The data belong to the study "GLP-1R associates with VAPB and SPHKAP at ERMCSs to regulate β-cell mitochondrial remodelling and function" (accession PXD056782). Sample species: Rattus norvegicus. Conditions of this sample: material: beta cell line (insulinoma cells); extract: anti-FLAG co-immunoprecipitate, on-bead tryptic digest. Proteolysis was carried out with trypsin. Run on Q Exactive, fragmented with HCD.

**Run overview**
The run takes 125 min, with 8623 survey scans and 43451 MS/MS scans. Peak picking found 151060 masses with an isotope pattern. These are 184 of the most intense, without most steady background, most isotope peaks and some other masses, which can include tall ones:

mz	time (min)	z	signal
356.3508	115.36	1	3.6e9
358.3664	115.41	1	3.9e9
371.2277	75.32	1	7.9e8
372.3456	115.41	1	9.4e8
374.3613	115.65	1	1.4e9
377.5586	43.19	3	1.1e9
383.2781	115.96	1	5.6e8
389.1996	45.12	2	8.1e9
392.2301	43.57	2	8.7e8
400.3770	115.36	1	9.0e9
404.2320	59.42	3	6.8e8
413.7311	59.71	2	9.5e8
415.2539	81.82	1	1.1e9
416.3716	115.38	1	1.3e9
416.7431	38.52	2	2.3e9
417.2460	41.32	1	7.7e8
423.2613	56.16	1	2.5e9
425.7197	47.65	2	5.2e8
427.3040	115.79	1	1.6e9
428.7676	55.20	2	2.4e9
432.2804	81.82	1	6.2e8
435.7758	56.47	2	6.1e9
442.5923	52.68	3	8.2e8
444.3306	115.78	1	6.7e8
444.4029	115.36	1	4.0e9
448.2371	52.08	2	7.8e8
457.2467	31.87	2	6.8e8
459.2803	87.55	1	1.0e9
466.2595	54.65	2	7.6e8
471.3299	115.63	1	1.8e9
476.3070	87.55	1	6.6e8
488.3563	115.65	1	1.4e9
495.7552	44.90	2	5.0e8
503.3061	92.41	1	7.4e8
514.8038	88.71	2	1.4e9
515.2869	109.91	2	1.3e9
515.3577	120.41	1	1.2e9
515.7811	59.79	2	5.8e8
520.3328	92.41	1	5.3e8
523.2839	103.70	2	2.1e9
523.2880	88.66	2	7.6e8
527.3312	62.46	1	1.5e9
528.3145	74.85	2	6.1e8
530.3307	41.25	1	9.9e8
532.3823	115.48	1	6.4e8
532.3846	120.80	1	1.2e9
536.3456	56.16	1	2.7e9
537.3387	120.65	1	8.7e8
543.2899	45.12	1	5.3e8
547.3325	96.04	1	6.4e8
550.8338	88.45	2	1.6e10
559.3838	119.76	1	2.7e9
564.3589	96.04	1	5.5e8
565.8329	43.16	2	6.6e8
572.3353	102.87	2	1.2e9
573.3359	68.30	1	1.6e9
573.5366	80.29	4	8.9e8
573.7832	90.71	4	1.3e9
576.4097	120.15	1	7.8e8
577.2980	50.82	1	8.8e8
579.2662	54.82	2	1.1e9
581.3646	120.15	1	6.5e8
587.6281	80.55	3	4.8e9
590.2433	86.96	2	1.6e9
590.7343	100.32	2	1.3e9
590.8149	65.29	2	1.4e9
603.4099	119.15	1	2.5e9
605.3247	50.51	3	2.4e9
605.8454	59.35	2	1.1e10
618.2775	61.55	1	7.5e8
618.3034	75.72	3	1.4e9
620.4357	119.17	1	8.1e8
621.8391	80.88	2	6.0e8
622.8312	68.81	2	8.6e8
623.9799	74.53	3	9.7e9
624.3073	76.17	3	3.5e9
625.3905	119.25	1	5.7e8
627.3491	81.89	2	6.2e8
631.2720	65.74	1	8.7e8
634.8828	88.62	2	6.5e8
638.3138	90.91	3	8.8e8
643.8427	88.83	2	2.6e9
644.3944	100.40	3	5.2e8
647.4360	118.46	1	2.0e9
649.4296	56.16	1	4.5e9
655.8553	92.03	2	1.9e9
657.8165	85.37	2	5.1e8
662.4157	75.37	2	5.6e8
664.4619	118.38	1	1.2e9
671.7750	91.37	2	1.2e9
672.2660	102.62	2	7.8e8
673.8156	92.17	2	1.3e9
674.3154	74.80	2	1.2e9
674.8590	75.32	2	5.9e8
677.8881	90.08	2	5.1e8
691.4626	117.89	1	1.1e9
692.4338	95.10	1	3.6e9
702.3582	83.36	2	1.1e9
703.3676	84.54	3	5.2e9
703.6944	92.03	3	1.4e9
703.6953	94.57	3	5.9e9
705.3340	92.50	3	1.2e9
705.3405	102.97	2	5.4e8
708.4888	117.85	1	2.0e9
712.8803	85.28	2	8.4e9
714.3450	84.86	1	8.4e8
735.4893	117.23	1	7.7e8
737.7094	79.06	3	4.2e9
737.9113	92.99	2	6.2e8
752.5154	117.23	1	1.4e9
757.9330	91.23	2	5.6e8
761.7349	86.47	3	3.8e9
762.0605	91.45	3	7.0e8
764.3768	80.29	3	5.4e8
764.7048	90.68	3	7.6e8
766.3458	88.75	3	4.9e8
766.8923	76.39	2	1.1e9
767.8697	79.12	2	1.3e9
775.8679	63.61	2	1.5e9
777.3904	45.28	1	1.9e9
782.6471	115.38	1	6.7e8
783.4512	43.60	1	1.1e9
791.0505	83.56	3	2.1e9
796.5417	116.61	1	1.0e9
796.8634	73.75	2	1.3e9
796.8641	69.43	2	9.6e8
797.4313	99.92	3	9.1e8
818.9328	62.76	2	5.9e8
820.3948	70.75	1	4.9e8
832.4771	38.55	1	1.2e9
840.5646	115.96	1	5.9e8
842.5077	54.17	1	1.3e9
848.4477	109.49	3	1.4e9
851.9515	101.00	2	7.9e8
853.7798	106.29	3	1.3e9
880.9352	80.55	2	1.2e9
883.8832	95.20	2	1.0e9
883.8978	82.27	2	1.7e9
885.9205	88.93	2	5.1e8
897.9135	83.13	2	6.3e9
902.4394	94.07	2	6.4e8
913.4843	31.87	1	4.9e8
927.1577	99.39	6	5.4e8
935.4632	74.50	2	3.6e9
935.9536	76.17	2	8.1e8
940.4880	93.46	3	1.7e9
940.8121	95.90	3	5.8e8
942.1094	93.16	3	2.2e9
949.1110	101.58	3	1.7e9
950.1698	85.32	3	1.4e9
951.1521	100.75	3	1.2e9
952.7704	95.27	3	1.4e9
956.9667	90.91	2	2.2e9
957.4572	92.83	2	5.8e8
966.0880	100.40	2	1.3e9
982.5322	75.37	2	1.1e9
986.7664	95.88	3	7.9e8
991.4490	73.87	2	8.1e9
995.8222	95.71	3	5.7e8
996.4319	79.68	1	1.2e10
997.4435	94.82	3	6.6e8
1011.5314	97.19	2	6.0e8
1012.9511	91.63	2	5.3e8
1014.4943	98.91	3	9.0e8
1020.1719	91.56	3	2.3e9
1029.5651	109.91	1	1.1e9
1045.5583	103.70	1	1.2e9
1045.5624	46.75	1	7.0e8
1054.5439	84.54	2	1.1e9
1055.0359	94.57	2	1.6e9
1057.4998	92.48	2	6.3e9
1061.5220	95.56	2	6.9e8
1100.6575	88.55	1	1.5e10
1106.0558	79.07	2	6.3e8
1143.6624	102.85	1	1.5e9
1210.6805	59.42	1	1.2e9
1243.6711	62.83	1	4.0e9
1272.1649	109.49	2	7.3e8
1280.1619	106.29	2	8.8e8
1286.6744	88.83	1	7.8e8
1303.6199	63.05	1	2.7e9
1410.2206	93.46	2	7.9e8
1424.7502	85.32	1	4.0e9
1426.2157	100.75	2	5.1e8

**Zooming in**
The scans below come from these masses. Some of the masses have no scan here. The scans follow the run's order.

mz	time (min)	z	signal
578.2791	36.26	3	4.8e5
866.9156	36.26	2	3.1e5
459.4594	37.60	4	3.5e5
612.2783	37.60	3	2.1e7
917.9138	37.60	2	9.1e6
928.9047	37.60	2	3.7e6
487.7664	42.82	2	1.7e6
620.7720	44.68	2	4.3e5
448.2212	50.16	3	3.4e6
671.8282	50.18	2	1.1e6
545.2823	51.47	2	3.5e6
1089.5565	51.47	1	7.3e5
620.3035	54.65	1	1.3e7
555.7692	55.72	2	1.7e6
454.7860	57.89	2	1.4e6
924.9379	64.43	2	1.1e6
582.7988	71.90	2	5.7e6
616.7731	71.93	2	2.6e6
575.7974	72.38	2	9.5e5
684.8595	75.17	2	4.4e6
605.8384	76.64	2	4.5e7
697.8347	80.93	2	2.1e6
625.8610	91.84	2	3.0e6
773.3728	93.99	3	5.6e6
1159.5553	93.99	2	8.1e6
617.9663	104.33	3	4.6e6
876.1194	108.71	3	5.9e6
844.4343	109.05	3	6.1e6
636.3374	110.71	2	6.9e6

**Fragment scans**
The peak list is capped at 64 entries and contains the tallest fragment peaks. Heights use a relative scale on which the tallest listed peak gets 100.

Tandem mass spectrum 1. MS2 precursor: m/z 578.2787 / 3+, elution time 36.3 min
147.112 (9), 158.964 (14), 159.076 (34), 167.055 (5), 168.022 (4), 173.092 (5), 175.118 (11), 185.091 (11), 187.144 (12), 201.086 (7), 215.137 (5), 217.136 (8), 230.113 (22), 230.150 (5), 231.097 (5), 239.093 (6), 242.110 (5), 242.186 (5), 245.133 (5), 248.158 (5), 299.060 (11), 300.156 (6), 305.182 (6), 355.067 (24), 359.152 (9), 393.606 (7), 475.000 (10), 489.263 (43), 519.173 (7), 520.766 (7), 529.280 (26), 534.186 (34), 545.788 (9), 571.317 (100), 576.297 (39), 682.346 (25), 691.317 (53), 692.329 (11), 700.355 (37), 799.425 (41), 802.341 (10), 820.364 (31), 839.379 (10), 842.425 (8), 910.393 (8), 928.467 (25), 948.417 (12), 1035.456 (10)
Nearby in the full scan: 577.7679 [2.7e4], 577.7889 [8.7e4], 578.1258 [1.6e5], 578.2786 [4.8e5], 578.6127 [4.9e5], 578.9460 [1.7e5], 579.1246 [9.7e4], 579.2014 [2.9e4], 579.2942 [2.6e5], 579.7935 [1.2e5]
Suggested sequence: LKTEEPSGAEDSPSGTK (confidence 99%)
Peak labels: y1 (147.112) | y2 (248.158) | y3 (305.182) | y5 (489.263) | y5^2+ (245.133) | y6 (576.297) | y7 (691.317) | y8 (820.364) | y10 (948.417) | y11 (1035.456) | b2 (242.186) | b8 (842.425) | y2-H2O (230.150)

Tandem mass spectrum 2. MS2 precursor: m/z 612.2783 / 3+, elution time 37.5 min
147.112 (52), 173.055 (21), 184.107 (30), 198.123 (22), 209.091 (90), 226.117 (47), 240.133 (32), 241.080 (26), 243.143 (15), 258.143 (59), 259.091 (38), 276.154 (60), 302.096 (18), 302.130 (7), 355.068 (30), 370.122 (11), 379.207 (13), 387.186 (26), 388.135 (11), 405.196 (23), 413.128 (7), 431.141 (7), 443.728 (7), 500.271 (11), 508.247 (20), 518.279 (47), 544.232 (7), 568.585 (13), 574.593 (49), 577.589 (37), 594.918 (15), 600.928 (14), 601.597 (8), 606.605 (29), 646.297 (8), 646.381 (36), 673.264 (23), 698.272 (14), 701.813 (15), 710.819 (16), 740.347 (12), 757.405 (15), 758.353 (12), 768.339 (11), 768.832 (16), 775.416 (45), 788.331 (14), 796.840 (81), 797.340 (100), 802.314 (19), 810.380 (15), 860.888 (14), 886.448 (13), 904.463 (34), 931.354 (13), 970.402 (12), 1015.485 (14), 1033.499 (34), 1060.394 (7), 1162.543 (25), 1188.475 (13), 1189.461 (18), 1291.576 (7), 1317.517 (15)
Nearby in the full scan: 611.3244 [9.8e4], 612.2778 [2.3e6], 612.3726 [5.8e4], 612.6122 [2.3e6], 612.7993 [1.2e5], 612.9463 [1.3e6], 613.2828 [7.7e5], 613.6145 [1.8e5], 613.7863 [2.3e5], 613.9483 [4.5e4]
Suggested sequence: NKGDEEEEEEKLEEK (confidence 99%)
Peak labels: y1 (147.112) | y2 (276.154) | y3 (405.196) | y4 (518.279) | y5 (646.381) | y6 (775.416) | y7 (904.463) | y8 (1033.499) | y9 (1162.543) | y10 (1291.576) | y10^2+ (646.297) | y11^2+ (710.819) | y12^2+ (768.339) | y13^2+ (796.840) | y14^2+ (860.888) | b2 (243.143) | b5 (544.232) | b6 (673.264) | b7 (802.314) | b8 (931.354) | b9 (1060.394) | b10 (1189.461) | b11 (1317.517) | y2-H2O (258.143) | y3-H2O (387.186) | y4-H2O (500.271) | y6-H2O (757.405) | y6-H2O^2+ (379.207) | y7-H2O (886.448) | y7-H2O^2+ (443.728) | y8-H2O (1015.485) | y8-H2O^2+ (508.247) | y11-H2O^2+ (701.813) | y13-NH3^2+ (788.331) | b2-NH3 (226.117) | precursor-NH3^3+ (606.605) | int. GD (173.055) | int. EE-H2O (241.080) | int. EE (259.091) | int. GDE (302.096) | int. EEE-H2O (370.122) | int. EEE (388.135) | int. GDEE (431.141) | y13^2+ isotope (797.340)

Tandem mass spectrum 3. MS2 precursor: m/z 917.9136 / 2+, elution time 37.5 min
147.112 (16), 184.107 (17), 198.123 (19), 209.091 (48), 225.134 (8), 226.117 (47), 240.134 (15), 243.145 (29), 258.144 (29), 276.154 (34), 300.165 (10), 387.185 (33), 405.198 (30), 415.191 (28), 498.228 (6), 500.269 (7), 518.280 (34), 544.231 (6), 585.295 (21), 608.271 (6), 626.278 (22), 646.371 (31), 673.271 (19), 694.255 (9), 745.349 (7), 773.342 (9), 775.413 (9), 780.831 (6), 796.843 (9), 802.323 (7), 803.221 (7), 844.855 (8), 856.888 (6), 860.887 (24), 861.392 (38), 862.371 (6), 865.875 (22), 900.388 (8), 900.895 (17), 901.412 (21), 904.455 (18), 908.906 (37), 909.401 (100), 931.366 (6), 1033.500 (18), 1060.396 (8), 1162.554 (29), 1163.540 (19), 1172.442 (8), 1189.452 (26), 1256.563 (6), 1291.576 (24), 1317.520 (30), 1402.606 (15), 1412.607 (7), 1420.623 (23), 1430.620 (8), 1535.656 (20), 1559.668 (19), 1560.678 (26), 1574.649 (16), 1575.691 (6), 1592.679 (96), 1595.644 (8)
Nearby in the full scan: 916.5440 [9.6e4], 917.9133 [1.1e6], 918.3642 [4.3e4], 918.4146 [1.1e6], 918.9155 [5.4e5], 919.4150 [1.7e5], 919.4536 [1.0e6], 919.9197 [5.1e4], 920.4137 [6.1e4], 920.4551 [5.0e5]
The same neutral mass as scan 2, at another charge and at about the same time. Shared peaks include that scan's y5, y6, y7, y8, y9, y10, y13^2+ and y14^2+.
Suggested sequence: NKGDEEEEEEKLEEK (confidence 99%)
Peak labels: y1 (147.112) | y2 (276.154) | y3 (405.198) | y4 (518.280) | y5 (646.371) | y6 (775.413) | y7 (904.455) | y8 (1033.500) | y9 (1162.554) | y10 (1291.576) | y11 (1420.623) | y12 (1535.656) | y13 (1592.679) | y13^2+ (796.843) | y14^2+ (860.887) | b2 (243.145) | b3 (300.165) | b4 (415.191) | b5 (544.231) | b6 (673.271) | b7 (802.323) | b8 (931.366) | b9 (1060.396) | b10 (1189.452) | b11 (1317.520) | b12 (1430.620) | b13 (1559.668) | b14^2+ (844.855) | y2-H2O (258.144) | y3-H2O (387.185) | y4-H2O (500.269) | y11-H2O (1402.606) | y13-H2O (1574.649) | b2-H2O (225.134) | b2-NH3 (226.117) | b10-NH3 (1172.442) | b12-H2O (1412.607) | precursor-H2O^2+ (908.906) | precursor-NH3^2+ (909.401) | y14^2+ isotope (861.392) | b13 isotope (1560.678)

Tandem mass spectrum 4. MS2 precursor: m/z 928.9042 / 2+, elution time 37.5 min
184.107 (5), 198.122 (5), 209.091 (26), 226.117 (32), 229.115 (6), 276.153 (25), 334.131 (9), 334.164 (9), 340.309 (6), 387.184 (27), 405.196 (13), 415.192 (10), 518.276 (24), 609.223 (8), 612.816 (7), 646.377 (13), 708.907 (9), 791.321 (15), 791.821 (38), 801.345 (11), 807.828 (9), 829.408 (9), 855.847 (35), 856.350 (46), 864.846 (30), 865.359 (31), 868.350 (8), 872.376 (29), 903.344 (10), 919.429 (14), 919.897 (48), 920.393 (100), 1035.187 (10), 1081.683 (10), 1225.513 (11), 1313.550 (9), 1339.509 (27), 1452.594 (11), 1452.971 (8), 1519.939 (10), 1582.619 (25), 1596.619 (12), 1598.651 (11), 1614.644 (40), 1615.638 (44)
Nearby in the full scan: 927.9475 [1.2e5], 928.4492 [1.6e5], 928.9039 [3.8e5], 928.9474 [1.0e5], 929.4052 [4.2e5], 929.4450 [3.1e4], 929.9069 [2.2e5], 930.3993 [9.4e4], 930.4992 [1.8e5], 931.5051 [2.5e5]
Relative to scan 2, this peptide measures about 21.98 Da heavier. Shared peaks include scan 2's y2, y3, y4 and y5. Shifted by that mass, divided by the ion's charge: that scan's b11 to 1339.509, y10 to 1313.550, y13^2+ to 807.828.
Suggested sequence: NKGDEEEEEEKLEEK + a sodium ion in place of a proton (+21.982 Da) (site open) (confidence 90%)
Peak labels: y2 (276.153) | y3 (405.196) | y4 (518.276) | y5 (646.377) | y10 (1313.550) | y13 (1614.644) | y13^2+ (807.828) | b4 (415.192) | b11 (1339.509) | b12 (1452.594) | b13^2+ (791.321) | b14^2+ (855.847) | y3-H2O (387.184) | y13-H2O (1596.619) | b2-NH3 (226.117) | precursor-H2O^2+ (919.897) | precursor-NH3^2+ (920.393) | b14^2+ isotope (856.350) | y13 isotope (1615.638)

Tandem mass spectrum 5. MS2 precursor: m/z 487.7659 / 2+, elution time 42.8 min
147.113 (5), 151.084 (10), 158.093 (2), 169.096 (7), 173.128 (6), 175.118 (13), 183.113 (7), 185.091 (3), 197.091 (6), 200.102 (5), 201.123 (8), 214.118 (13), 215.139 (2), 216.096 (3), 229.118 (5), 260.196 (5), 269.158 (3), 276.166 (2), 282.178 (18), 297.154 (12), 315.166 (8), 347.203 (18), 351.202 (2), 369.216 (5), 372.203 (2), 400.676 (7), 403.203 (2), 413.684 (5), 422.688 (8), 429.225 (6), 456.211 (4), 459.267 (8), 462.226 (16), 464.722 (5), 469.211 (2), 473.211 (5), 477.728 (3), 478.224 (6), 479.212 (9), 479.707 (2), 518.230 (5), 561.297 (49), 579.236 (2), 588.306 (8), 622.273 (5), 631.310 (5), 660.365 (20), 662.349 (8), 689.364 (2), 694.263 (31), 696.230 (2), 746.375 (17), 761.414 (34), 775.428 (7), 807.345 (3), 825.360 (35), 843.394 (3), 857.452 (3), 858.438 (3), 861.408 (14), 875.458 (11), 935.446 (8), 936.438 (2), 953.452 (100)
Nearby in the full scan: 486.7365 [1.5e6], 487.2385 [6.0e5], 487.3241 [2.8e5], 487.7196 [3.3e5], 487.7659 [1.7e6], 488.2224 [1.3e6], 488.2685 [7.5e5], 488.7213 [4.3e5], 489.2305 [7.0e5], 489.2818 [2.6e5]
Suggested sequence: VNTVVDATR (confidence 99%)
Peak labels: y1 (175.118) | y2 (276.166) | y3 (347.203) | y4 (462.226) | y5 (561.297) | y6 (660.365) | y7 (761.414) | y8 (875.458) | b2 (214.118) | b3 (315.166) | y1-NH3 (158.093) | y7-H2O^2+ (372.203) | y8-H2O (857.452) | y8-NH3 (858.438) | y8-H2O^2+ (429.225) | b2-NH3 (197.091) | b3-H2O (297.154)

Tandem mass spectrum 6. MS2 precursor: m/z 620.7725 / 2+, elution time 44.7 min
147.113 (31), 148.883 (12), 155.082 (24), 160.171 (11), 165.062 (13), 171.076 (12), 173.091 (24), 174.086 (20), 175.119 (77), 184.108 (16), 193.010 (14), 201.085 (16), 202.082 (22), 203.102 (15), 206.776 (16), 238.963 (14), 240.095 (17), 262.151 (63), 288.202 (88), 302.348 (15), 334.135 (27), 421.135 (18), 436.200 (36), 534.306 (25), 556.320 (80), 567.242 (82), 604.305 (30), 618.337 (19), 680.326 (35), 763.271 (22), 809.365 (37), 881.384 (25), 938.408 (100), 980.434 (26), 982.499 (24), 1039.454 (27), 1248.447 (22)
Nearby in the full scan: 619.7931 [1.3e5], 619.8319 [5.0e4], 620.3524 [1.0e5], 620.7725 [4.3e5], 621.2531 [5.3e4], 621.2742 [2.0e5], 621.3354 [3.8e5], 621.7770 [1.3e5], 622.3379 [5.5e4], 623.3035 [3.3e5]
Suggested sequence: NSTEEIMSSDK (confidence 99%)
Peak labels: y1 (147.113) | y4 (436.200) | y5 (567.242) | y6 (680.326) | y7 (809.365) | y8 (938.408) | y9 (1039.454) | b2 (202.082) | a2 (174.086) | int. MSSD (421.135)

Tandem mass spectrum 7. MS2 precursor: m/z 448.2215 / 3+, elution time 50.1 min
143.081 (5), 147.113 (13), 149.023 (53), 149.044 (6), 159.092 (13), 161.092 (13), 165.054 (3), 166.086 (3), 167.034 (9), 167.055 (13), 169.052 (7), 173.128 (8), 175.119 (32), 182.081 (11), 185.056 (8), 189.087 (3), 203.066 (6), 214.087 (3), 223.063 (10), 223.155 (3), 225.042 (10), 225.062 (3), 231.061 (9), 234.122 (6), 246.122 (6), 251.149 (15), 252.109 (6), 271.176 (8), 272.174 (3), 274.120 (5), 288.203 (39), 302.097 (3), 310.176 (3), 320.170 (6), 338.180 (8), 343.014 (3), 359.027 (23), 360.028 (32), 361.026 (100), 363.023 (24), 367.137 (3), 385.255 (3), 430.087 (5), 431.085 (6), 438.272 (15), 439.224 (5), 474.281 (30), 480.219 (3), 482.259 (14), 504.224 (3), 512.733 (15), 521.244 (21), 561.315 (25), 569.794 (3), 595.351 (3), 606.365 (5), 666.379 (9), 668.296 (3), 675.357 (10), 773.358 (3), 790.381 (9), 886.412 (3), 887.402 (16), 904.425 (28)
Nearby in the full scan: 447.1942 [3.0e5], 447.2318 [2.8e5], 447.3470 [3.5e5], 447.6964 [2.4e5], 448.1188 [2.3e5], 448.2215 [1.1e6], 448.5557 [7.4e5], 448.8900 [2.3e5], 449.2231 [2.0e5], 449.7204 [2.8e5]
Suggested sequence: TSLHNDNSWIR (confidence 99%)
Peak labels: y1 (175.119) | y2 (288.203) | y3 (474.281) | y4 (561.315) | y5 (675.357) | y5^2+ (338.180) | y6 (790.381) | y7 (904.425) | y8^2+ (521.244) | b2 (189.087) | b4 (439.224) | b6 (668.296) | y2-NH3 (271.176) | y6-NH3 (773.358) | y7-H2O (886.412) | y7-NH3 (887.402) | y8-NH3^2+ (512.733) | a2 (161.092) | int. HND (367.137) | int. LHND (480.219) | Imm-W (159.092)

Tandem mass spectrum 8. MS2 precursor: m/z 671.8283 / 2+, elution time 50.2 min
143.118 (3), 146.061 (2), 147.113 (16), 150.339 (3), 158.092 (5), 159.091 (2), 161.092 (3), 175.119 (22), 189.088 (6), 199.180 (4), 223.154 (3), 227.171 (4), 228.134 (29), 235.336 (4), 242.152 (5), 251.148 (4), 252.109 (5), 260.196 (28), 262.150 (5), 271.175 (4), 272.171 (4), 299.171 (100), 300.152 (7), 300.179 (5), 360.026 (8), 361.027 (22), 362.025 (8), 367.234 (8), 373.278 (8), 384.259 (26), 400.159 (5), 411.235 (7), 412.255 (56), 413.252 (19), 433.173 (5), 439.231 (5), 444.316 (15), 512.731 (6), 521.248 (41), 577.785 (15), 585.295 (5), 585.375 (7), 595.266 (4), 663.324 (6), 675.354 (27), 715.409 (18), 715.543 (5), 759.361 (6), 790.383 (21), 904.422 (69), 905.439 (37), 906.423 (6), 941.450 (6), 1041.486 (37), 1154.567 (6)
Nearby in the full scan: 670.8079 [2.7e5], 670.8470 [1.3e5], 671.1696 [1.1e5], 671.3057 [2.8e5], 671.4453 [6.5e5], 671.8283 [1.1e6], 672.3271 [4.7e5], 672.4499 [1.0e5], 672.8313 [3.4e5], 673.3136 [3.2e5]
The same neutral mass as scan 7, at another charge and at about the same time. Recurring here: scan 7's b2, b4, y1, y5, y6, y7 and y8^2+.
Suggested sequence: TSLHNDNSWIR (confidence 99%)
Peak labels: y1 (175.119) | y5 (675.354) | y6 (790.383) | y7 (904.422) | y8 (1041.486) | y8^2+ (521.248) | y9 (1154.567) | y9^2+ (577.785) | b2 (189.088) | b4 (439.231) | y1-NH3 (158.092) | y2-NH3 (271.175) | y8-NH3^2+ (512.731) | a2 (161.092) | a4 (411.235) | precursor-NH3^2+ (663.324) | Imm-W (159.091)

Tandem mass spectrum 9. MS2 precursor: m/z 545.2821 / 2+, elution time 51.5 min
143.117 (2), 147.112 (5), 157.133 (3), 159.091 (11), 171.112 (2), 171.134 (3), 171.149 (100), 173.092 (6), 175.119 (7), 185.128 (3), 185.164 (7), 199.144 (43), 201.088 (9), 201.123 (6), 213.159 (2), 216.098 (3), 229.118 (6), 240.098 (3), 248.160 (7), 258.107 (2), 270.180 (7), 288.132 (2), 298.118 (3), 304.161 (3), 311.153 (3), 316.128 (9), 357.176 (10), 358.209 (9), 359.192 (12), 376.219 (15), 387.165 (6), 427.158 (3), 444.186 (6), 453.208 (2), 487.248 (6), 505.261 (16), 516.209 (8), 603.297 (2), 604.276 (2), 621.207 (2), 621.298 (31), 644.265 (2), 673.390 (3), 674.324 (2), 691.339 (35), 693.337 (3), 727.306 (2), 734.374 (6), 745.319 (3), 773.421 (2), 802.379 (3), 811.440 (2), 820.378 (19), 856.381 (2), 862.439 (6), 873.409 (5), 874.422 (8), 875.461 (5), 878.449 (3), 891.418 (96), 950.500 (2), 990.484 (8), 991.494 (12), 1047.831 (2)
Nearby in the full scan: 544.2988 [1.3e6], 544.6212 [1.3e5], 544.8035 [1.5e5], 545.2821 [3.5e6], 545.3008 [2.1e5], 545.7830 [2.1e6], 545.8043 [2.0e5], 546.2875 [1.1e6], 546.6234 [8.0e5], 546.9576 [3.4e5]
Suggested sequence: VVAEWEQTK (confidence 99%)
Peak labels: y1 (147.112) | y2 (248.160) | y3 (376.219) | y4 (505.261) | y5 (691.339) | y6 (820.378) | y7 (891.418) | y8 (990.484) | b2 (199.144) | b3 (270.180) | y3-H2O (358.209) | y3-NH3 (359.192) | y4-H2O (487.248) | y7-H2O (873.409) | a2 (171.149) | int. VA-CO (143.117) | int. VA (171.112) | int. AE-CO (173.092) | int. AE (201.088) | int. EQ-H2O (240.098) | int. EQ (258.107) | int. EW-CO (288.132) | int. EW-H2O (298.118) | int. EW (316.128) | int. AEW (387.165) | int. WEQ (444.186) | int. AEWE (516.209) | Imm-W (159.091)

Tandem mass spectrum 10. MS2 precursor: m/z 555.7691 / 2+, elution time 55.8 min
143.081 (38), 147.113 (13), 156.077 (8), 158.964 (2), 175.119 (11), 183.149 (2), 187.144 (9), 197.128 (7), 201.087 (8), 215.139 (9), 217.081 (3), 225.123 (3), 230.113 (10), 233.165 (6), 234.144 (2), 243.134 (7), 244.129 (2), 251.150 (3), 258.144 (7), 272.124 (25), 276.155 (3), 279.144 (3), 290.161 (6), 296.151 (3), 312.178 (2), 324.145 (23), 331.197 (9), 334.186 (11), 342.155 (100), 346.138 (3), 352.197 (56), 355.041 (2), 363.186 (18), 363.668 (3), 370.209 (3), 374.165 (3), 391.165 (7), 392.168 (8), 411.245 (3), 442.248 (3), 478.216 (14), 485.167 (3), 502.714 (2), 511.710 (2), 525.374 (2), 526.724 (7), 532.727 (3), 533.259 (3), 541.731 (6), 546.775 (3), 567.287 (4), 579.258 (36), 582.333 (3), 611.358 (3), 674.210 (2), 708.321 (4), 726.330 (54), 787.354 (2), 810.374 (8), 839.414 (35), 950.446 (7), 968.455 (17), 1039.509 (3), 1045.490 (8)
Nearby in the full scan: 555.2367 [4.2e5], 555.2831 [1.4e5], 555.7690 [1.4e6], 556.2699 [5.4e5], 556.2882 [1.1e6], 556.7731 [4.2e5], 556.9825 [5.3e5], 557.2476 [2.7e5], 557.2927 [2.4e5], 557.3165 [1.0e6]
Suggested sequence: AAELFTDSEK (confidence 99%)
Peak labels: y1 (147.113) | y2 (276.155) | y3 (363.186) | y4 (478.216) | y5 (579.258) | y6 (726.330) | y6^2+ (363.668) | y7 (839.414) | y8 (968.455) | b2 (143.081) | b3 (272.124) | y2-H2O (258.144) | y6-H2O (708.321) | y8-H2O (950.446) | a3 (244.129) | int. AE (201.087) | int. EL-CO (215.139) | int. TD (217.081) | int. EL-H2O (225.123) | int. EL (243.134)

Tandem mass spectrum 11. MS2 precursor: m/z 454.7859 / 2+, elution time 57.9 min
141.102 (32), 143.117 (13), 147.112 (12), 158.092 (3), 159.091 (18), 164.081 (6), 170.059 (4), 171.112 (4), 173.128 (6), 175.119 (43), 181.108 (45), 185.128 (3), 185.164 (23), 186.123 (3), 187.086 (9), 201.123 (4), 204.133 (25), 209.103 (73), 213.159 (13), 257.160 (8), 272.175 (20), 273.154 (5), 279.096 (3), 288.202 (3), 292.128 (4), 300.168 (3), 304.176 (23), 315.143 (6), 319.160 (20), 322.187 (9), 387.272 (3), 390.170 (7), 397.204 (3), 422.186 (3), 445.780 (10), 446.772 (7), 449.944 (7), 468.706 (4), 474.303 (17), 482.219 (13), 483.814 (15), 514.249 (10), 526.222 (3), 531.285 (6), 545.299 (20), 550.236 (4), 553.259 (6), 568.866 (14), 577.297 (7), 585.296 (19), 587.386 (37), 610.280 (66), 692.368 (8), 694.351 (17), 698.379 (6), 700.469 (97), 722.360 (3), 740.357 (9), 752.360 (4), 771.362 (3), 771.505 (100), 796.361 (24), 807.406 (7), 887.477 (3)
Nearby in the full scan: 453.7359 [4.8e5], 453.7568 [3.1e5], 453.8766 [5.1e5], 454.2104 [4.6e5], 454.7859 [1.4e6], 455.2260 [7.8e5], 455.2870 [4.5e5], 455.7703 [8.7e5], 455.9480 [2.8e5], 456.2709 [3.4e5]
Suggested sequence: HALLSLVR (confidence 99%)
Peak labels: y1 (175.119) | y3 (387.272) | y4 (474.303) | y5 (587.386) | y6 (700.469) | y7 (771.505) | b2 (209.103) | b3 (322.187) | y1-NH3 (158.092) | y2-NH3 (257.160) | b3-H2O (304.176) | a2 (181.108) | precursor-H2O^2+ (445.780) | int. LS-CO (173.128) | int. AL (185.128) | int. LV-CO (185.164) | int. LS (201.123) | int. LV (213.159)

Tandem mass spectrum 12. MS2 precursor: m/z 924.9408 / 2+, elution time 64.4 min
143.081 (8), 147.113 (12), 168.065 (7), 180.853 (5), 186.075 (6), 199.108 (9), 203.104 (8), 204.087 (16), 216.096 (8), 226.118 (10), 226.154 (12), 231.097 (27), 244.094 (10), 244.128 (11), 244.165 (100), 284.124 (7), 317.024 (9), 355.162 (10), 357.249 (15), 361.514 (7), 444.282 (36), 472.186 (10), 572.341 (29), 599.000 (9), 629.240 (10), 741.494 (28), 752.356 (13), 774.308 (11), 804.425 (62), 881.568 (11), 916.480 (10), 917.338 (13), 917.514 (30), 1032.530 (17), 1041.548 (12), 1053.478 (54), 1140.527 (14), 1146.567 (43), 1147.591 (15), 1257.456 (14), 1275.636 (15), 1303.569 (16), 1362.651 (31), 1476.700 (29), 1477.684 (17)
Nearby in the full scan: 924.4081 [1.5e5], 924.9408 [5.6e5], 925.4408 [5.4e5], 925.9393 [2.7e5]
Suggested sequence: AATENSENDITMQSLPK (confidence 90%)
Peak labels: y1 (147.113) | y2 (244.165) | y3 (357.249) | y4 (444.282) | y5 (572.341) | y7 (804.425) | y8 (917.514) | y9 (1032.530) | y10 (1146.567) | y11 (1275.636) | y12 (1362.651) | y13 (1476.700) | b2 (143.081) | b3 (244.128) | y2-H2O (226.154) | b3-H2O (226.118) | b4-H2O (355.162) | int. TE-CO (203.104) | int. QS (216.096) | int. TE (231.097) | int. EN (244.094)

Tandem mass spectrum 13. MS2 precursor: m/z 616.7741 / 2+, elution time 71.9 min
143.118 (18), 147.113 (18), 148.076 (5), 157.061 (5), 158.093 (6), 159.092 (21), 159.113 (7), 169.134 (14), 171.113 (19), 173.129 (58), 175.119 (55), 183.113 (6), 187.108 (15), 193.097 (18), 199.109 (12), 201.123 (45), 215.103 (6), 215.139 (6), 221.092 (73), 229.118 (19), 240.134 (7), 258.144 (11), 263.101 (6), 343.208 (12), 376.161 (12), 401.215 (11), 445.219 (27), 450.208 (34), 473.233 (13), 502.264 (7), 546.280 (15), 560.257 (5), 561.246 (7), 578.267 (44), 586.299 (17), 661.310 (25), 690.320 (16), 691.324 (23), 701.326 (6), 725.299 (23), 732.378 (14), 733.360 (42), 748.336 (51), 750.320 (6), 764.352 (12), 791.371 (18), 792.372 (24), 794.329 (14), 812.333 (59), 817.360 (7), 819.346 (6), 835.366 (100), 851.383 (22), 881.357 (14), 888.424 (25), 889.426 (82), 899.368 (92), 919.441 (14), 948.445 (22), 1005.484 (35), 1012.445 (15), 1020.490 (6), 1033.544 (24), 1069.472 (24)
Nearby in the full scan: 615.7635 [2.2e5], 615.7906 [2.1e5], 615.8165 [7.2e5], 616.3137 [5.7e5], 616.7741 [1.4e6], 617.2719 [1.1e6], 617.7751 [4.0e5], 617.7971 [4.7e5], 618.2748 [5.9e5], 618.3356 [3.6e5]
Suggested sequence: YGLSSM(+15.99)QGW(+31.99)R (confidence 90%)
Peak labels: y1 (175.119) | y3 (450.208) | y4 (578.267) | y5 (725.299) | y6 (812.333) | y7 (899.368) | y8 (1012.445) | y9 (1069.472) | b2 (221.092) | y1-NH3 (158.093) | y2-NH3 (376.161) | y4-H2O (560.257) | y4-NH3 (561.246) | y6-CH4SO (748.336) | y6-H2O (794.329) | y7-CH4SO (835.366) | y7-H2O (881.357) | y8-CH4SO (948.445) | a2 (193.097) | int. GLS-H2O (240.134) | int. GLS (258.144) | Imm-W (159.092)

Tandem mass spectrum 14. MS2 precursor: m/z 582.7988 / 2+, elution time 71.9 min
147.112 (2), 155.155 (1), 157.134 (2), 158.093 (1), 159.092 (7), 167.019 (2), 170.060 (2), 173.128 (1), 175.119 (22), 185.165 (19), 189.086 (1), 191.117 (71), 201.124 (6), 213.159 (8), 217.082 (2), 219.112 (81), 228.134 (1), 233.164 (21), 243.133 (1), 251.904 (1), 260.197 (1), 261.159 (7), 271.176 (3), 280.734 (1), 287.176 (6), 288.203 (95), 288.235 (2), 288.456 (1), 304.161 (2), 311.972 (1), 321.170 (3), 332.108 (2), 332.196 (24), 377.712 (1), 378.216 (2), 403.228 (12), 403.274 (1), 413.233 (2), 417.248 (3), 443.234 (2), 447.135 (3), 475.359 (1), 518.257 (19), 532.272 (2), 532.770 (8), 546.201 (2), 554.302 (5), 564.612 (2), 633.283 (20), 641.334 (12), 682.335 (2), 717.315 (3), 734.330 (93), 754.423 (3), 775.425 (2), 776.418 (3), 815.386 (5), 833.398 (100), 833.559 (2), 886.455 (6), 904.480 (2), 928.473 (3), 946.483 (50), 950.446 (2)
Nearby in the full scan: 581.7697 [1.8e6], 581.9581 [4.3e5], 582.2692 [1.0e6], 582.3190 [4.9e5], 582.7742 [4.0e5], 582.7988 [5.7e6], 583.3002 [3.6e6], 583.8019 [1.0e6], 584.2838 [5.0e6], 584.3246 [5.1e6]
Suggested sequence: AFIVTDDDIR (confidence 99%)
Peak labels: y1 (175.119) | y2 (288.203) | y3 (403.228) | y4 (518.257) | y5 (633.283) | y6 (734.330) | y7 (833.398) | y8 (946.483) | b2 (219.112) | b3 (332.196) | y1-NH3 (158.093) | y2-NH3 (271.176) | y7-H2O (815.386) | y8-H2O (928.473) | a2 (191.117) | int. VT-CO (173.128) | int. IV-CO (185.165) | int. TD-CO (189.086) | int. VT (201.124) | int. IV (213.159) | int. TD (217.082) | int. FI-CO (233.164) | int. FI (261.159) | int. TDD (332.108) | int. TDDD (447.135)

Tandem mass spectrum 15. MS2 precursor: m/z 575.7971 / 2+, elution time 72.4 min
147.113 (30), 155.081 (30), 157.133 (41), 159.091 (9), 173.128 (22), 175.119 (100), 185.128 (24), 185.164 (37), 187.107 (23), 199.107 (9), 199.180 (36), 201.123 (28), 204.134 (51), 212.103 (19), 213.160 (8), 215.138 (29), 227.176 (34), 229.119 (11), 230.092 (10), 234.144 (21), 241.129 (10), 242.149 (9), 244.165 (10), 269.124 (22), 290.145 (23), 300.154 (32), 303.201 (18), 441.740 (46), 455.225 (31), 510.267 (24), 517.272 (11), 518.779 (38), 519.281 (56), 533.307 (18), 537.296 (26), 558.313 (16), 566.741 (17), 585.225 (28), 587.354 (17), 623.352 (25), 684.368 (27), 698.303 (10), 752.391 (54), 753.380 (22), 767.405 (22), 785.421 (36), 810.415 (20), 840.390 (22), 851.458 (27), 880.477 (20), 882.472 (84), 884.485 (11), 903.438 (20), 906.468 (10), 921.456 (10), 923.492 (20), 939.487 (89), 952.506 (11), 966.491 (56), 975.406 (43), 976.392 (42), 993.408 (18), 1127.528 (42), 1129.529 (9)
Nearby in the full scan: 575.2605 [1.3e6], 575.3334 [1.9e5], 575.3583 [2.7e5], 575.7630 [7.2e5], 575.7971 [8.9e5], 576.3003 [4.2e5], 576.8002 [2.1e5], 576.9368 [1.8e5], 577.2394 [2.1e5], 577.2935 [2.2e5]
Suggested sequence: GGPGPTFSFVGK (confidence 99%)
Peak labels: y1 (147.113) | y2 (204.134) | y3 (303.201) | y5 (537.296) | y6 (684.368) | y7 (785.421) | y8 (882.472) | y8^2+ (441.740) | y9 (939.487) | y10^2+ (518.779) | b3 (212.103) | b4 (269.124) | y2-NH3 (187.107) | y7-H2O (767.405) | y10-NH3^2+ (510.267) | a4 (241.129)

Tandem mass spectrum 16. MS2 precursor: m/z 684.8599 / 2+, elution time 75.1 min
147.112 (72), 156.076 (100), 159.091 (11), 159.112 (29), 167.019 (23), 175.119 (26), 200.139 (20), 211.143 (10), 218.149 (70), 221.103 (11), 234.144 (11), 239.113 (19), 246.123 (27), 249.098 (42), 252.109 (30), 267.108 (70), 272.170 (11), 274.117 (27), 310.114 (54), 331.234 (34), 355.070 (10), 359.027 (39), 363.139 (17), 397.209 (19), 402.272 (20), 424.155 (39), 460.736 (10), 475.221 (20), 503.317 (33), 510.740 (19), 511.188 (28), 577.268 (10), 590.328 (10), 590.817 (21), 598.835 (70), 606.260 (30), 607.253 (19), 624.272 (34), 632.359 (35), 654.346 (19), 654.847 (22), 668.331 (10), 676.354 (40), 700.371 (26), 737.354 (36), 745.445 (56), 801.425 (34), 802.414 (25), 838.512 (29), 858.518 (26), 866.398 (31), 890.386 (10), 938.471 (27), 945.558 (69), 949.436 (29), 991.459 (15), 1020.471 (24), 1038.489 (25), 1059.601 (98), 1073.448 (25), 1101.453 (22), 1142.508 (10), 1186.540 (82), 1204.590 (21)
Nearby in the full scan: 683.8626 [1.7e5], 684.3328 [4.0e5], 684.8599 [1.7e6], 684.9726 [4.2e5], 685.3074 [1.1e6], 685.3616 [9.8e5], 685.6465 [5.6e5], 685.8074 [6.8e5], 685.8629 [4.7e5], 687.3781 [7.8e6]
Suggested sequence: (+43.01)-EHNSILETALAK (confidence 85%)
Peak labels: y1 (147.112) | y2 (218.149) | y3 (331.234) | y4 (402.272) | y5 (503.317) | y6 (632.359) | y7 (745.445) | y9 (945.558) | y10 (1059.601) | y11^2+ (598.835) | b2 (310.114) | b3 (424.155) | b4 (511.188) | b5 (624.272) | b6 (737.354) | b7 (866.398) | b9 (1038.489) | y2-H2O (200.139) | b5-H2O (606.260) | b8-H2O (949.436) | b8-H2O^2+ (475.221) | b9-H2O (1020.471) | b9-H2O^2+ (510.740) | b11-H2O (1204.590) | int. HN (252.109)

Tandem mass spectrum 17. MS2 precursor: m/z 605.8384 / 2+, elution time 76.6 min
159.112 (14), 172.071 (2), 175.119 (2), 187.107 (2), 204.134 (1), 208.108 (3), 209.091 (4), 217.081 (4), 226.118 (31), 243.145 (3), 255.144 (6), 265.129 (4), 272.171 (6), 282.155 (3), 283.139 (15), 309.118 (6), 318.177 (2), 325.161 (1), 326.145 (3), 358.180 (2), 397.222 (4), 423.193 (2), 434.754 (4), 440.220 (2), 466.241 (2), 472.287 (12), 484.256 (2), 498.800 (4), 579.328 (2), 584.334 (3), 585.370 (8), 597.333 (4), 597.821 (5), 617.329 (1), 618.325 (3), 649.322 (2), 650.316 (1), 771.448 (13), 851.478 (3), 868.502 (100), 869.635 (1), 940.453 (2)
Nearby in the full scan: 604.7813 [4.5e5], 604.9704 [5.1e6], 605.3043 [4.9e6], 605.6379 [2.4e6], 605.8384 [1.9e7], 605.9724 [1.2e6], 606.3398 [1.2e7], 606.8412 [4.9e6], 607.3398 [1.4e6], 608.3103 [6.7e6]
Suggested sequence: (+43.01)-GNKPWISLPR (confidence 85%)
Peak labels: y1 (175.119) | y2 (272.171) | y4 (472.287) | y5 (585.370) | y6 (771.448) | y7 (868.502) | y7^2+ (434.754) | y8^2+ (498.800) | b4 (440.220) | y2-NH3 (255.144) | y7-NH3 (851.478) | b3-H2O (325.161) | b3-NH3 (326.145) | b4-NH3 (423.193) | int. NK (243.145) | int. PWI (397.222) | int. PWIS (484.256) | int. PWISL (597.333)

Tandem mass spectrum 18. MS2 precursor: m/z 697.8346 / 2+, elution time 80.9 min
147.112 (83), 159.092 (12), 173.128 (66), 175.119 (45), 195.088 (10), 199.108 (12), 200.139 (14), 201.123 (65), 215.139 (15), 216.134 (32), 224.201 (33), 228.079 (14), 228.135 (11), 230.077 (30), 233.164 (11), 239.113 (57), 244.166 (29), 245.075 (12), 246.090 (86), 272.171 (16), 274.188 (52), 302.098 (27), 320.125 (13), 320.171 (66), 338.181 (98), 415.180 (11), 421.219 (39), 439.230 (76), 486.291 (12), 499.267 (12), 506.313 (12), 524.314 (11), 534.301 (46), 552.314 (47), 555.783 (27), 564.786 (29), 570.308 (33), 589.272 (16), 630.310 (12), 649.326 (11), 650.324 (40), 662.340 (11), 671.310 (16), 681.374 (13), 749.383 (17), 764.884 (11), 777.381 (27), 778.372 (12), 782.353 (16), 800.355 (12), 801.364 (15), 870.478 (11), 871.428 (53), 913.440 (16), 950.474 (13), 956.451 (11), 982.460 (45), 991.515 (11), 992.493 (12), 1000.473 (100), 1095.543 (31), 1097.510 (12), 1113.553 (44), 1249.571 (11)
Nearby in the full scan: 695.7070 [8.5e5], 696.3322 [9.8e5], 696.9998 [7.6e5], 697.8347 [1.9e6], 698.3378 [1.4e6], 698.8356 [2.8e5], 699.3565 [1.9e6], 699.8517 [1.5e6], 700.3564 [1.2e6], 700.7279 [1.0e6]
Suggested sequence: none found

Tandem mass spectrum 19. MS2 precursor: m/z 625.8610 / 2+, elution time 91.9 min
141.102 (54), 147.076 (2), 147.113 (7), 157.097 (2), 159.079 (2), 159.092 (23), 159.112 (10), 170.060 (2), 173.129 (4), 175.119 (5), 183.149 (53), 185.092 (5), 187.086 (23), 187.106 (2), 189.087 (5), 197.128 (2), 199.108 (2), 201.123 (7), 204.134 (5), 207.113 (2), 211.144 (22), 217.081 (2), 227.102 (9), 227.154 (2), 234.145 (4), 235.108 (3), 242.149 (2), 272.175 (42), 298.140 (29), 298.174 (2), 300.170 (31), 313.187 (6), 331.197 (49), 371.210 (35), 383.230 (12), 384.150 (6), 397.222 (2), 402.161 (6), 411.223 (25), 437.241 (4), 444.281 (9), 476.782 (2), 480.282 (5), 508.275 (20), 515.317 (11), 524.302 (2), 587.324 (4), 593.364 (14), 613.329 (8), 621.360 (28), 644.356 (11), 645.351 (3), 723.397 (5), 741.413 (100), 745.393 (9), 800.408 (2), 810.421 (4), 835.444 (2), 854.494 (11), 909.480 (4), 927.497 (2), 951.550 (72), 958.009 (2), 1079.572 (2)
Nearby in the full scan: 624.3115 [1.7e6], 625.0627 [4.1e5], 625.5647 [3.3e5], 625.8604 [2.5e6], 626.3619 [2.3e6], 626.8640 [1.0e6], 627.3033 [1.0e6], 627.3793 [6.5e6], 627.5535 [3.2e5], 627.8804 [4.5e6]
Suggested sequence: LWPLPEALPSK (confidence 99%)
Peak labels: y1 (147.113) | y2 (234.145) | y3 (331.197) | y4 (444.281) | y5 (515.317) | y6 (644.356) | y7 (741.413) | y7^2+ (371.210) | y8 (854.494) | y9 (951.550) | b2 (300.170) | b3 (397.222) | y3-H2O (313.187) | y7-H2O (723.397) | a2 (272.175) | int. PS-CO (157.097) | int. PL-CO (183.149) | int. PS (185.092) | int. PE-CO (199.108) | int. PL (211.144) | int. PE (227.102) | int. PEA (298.140) | int. LPS (298.174) | int. LPEA (411.223) | int. PLPE (437.241) | int. PLPEA (508.275) | int. PLPEAL (621.360) | Imm-W (159.092)

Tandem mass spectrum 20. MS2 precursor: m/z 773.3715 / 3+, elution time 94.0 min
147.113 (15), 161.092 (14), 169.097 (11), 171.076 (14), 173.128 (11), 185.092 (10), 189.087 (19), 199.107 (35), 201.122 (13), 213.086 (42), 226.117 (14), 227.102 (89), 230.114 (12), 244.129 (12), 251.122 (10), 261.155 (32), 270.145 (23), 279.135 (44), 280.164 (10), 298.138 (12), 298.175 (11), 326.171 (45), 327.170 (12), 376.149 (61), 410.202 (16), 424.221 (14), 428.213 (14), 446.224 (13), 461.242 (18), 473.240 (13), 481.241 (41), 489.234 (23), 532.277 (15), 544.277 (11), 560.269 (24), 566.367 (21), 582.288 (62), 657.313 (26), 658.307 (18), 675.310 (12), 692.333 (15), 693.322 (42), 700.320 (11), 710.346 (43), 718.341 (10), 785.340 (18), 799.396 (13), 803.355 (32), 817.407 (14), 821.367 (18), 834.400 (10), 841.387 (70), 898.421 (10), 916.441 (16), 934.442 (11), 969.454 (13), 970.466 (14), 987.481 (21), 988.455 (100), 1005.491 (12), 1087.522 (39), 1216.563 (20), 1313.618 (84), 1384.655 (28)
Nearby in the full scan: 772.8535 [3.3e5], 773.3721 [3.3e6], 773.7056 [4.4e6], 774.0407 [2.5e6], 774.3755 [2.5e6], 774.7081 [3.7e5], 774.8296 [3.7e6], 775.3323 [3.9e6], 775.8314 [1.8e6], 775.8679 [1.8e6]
Suggested sequence: STVGTPDYIAPEVFMQTGYNK (confidence 99%)
Peak labels: y1 (147.113) | y2 (261.155) | y3 (424.221) | y4 (481.241) | y5 (582.288) | y6 (710.346) | y7 (841.387) | y8 (988.455) | y9 (1087.522) | y10 (1216.563) | y11 (1313.618) | y11^2+ (657.313) | y12 (1384.655) | b2 (189.087) | b5 (446.224) | b7 (658.307) | b8 (821.367) | b9 (934.442) | b10 (1005.491) | y2-NH3 (244.129) | y6-H2O (692.333) | y6-NH3 (693.322) | b2-H2O (171.076) | b3-H2O (270.145) | b4-H2O (327.170) | b5-H2O (428.213) | b8-H2O (803.355) | b9-H2O (916.441) | a2 (161.092) | int. AP (169.097) | int. TV-CO (173.128) | int. PD-CO (185.092) | int. TP (199.107) | int. TV (201.122) | int. PD (213.086) | int. PE (227.102) | int. QT (230.114) | int. APE (298.138) | int. PEV (326.171) | int. PDY (376.149) | int. PEVF (473.240) | int. PDYI (489.234) | int. PDYIA (560.269)

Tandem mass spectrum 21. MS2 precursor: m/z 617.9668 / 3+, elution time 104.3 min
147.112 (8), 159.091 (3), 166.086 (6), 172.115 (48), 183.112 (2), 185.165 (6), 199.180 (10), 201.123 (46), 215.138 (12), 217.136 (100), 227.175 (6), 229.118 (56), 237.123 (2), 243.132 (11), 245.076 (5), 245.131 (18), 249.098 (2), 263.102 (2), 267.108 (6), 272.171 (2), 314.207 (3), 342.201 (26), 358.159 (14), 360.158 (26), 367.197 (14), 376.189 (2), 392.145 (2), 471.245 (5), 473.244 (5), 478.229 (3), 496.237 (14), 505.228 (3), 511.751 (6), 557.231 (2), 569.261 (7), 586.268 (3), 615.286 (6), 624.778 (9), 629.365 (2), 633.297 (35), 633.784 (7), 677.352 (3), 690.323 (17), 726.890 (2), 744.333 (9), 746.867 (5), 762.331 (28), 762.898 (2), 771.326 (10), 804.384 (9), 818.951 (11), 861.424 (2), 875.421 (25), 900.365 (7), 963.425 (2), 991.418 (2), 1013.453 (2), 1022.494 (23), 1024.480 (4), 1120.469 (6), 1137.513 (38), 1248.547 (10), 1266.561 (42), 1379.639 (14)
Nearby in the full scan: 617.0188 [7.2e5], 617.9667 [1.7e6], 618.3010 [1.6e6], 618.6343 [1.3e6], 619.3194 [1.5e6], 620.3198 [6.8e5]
Suggested sequence: MLDLLEDFLEHEGYK (confidence 99%)
Peak labels: y1 (147.112) | y3 (367.197) | y4 (496.237) | y5 (633.297) | y6 (762.331) | y7 (875.421) | y8 (1022.494) | y8^2+ (511.751) | y9 (1137.513) | y9^2+ (569.261) | y10 (1266.561) | y10^2+ (633.784) | y11 (1379.639) | y11^2+ (690.323) | y12^2+ (746.867) | y13^2+ (804.384) | b2 (245.131) | b3 (360.158) | b4 (473.244) | y4-H2O (478.229) | y5-H2O (615.286) | y6-H2O (744.333) | y10-H2O (1248.547) | y10-H2O^2+ (624.778) | a2 (217.136) | int. LL-CO (199.180) | int. LD-CO (201.123) | int. LE-CO (215.138) | int. LL (227.175) | int. LD (229.118) | int. LE (243.132) | int. ED (245.076) | int. EH-H2O (249.098) | int. DF (263.102) | int. EH (267.108) | int. LDL (342.201) | int. LED (358.159) | int. EDF (392.145) | int. DLLE (471.245) | int. LEDF (505.228)

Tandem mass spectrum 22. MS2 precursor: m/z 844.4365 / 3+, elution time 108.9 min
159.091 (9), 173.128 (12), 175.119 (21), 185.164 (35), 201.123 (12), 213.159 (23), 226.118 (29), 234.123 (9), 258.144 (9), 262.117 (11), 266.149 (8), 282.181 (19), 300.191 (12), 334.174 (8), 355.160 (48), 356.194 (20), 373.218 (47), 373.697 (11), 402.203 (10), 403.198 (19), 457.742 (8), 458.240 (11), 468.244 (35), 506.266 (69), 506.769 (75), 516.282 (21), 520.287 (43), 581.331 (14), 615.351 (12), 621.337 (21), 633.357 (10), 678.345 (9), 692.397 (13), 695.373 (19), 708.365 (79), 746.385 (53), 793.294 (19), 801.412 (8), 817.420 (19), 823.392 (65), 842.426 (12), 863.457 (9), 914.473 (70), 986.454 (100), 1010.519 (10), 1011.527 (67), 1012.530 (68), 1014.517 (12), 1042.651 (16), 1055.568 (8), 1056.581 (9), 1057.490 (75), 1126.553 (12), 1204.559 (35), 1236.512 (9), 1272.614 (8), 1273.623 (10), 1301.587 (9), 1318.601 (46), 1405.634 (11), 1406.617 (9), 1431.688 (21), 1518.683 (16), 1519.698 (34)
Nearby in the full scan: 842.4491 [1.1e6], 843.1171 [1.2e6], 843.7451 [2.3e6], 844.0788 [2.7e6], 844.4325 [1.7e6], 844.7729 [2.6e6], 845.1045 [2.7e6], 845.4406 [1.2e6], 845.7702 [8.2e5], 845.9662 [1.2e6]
Suggested sequence: LVSIGYPQELLNFAYDSTFPTR (confidence 99%)
Peak labels: y1 (175.119) | y3 (373.218) | y4 (520.287) | y5 (621.337) | y6 (708.365) | y7 (823.392) | y8 (986.454) | y9 (1057.490) | y10 (1204.559) | y11 (1318.601) | y12 (1431.688) | b2 (213.159) | b3 (300.191) | b6 (633.357) | y3-NH3 (356.194) | y7-H2O^2+ (403.198) | y11-NH3 (1301.587) | b3-H2O (282.181) | b6-H2O (615.351) | a2 (185.164) | int. SI-CO (173.128) | int. SI (201.123) | int. PQ (226.118) | int. NF-CO (234.123) | int. SIG (258.144) | int. NF (262.117) | int. IGY (334.174) | int. PQE (355.160) | int. PQEL (468.244) | int. PQELL (581.331) | int. PQELLN (695.373)

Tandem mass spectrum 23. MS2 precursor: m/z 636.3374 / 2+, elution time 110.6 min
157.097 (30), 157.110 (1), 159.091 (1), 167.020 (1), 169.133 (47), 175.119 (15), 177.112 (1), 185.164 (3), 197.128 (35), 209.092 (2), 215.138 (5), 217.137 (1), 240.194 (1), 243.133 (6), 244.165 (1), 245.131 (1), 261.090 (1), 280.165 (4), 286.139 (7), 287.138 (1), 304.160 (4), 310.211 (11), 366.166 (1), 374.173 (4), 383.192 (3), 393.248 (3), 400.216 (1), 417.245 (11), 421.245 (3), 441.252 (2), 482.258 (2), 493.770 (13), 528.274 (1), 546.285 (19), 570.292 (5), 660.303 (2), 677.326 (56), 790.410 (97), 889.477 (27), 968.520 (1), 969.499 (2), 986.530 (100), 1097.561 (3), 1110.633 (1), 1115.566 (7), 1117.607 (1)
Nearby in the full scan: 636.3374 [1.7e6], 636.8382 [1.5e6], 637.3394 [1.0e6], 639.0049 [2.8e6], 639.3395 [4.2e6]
Suggested sequence: (+43.01)-LEPVIMELER (confidence 90%)
Peak labels: y1 (175.119) | y2 (304.160) | y3 (417.245) | y4 (546.285) | y5 (677.326) | y6 (790.410) | y7 (889.477) | y8 (986.530) | y8^2+ (493.770) | y9 (1115.566) | b1 (157.097) | b2 (286.139) | b3 (383.192) | b4 (482.258) | b8 (968.520) | b9 (1097.561) | y1-H2O (157.110) | y2-NH3 (287.138) | y3-NH3 (400.216) | y4-H2O (528.274) | y5-NH3 (660.303) | y8-NH3 (969.499) | int. PV-CO (169.133) | int. PV (197.128) | int. EL-CO (215.138) | int. IM-CO (217.137) | int. EL (243.133) | int. IM (245.131) | int. ME (261.090) | int. PVI (310.211) | int. IME (374.173) | int. PVIM (441.252) | int. PVIME (570.292)

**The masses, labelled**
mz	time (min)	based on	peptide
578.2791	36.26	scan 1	LKTEEPSGAEDSPSGTK
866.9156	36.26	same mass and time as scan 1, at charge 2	LKTEEPSGAEDSPSGTK
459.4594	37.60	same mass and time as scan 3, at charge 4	NKGDEEEEEEKLEEK
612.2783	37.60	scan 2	NKGDEEEEEEKLEEK
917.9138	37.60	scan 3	NKGDEEEEEEKLEEK
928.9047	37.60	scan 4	NKGDEEEEEEKLEEK and a sodium ion in place of a proton (+21.982 Da), position not fixed by the fragments
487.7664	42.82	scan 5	VNTVVDATR
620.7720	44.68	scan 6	NSTEEIMSSDK
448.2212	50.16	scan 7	TSLHNDNSWIR
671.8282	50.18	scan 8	TSLHNDNSWIR
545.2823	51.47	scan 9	VVAEWEQTK
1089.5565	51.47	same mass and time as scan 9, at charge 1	VVAEWEQTK
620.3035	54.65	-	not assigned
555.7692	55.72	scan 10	AAELFTDSEK
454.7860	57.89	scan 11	HALLSLVR
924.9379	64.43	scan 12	AATENSENDITMQSLPK
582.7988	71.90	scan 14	AFIVTDDDIR
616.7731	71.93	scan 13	YGLSSM(+15.99)QGW(+31.99)R
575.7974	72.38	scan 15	GGPGPTFSFVGK
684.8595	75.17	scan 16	(+43.01)-EHNSILETALAK
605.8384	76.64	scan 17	(+43.01)-GNKPWISLPR
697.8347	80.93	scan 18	not assigned
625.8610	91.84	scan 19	LWPLPEALPSK
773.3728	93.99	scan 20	STVGTPDYIAPEVFMQTGYNK
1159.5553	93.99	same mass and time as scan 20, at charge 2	STVGTPDYIAPEVFMQTGYNK
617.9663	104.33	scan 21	MLDLLEDFLEHEGYK
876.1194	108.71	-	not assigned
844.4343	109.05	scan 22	LVSIGYPQELLNFAYDSTFPTR
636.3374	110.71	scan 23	(+43.01)-LEPVIMELER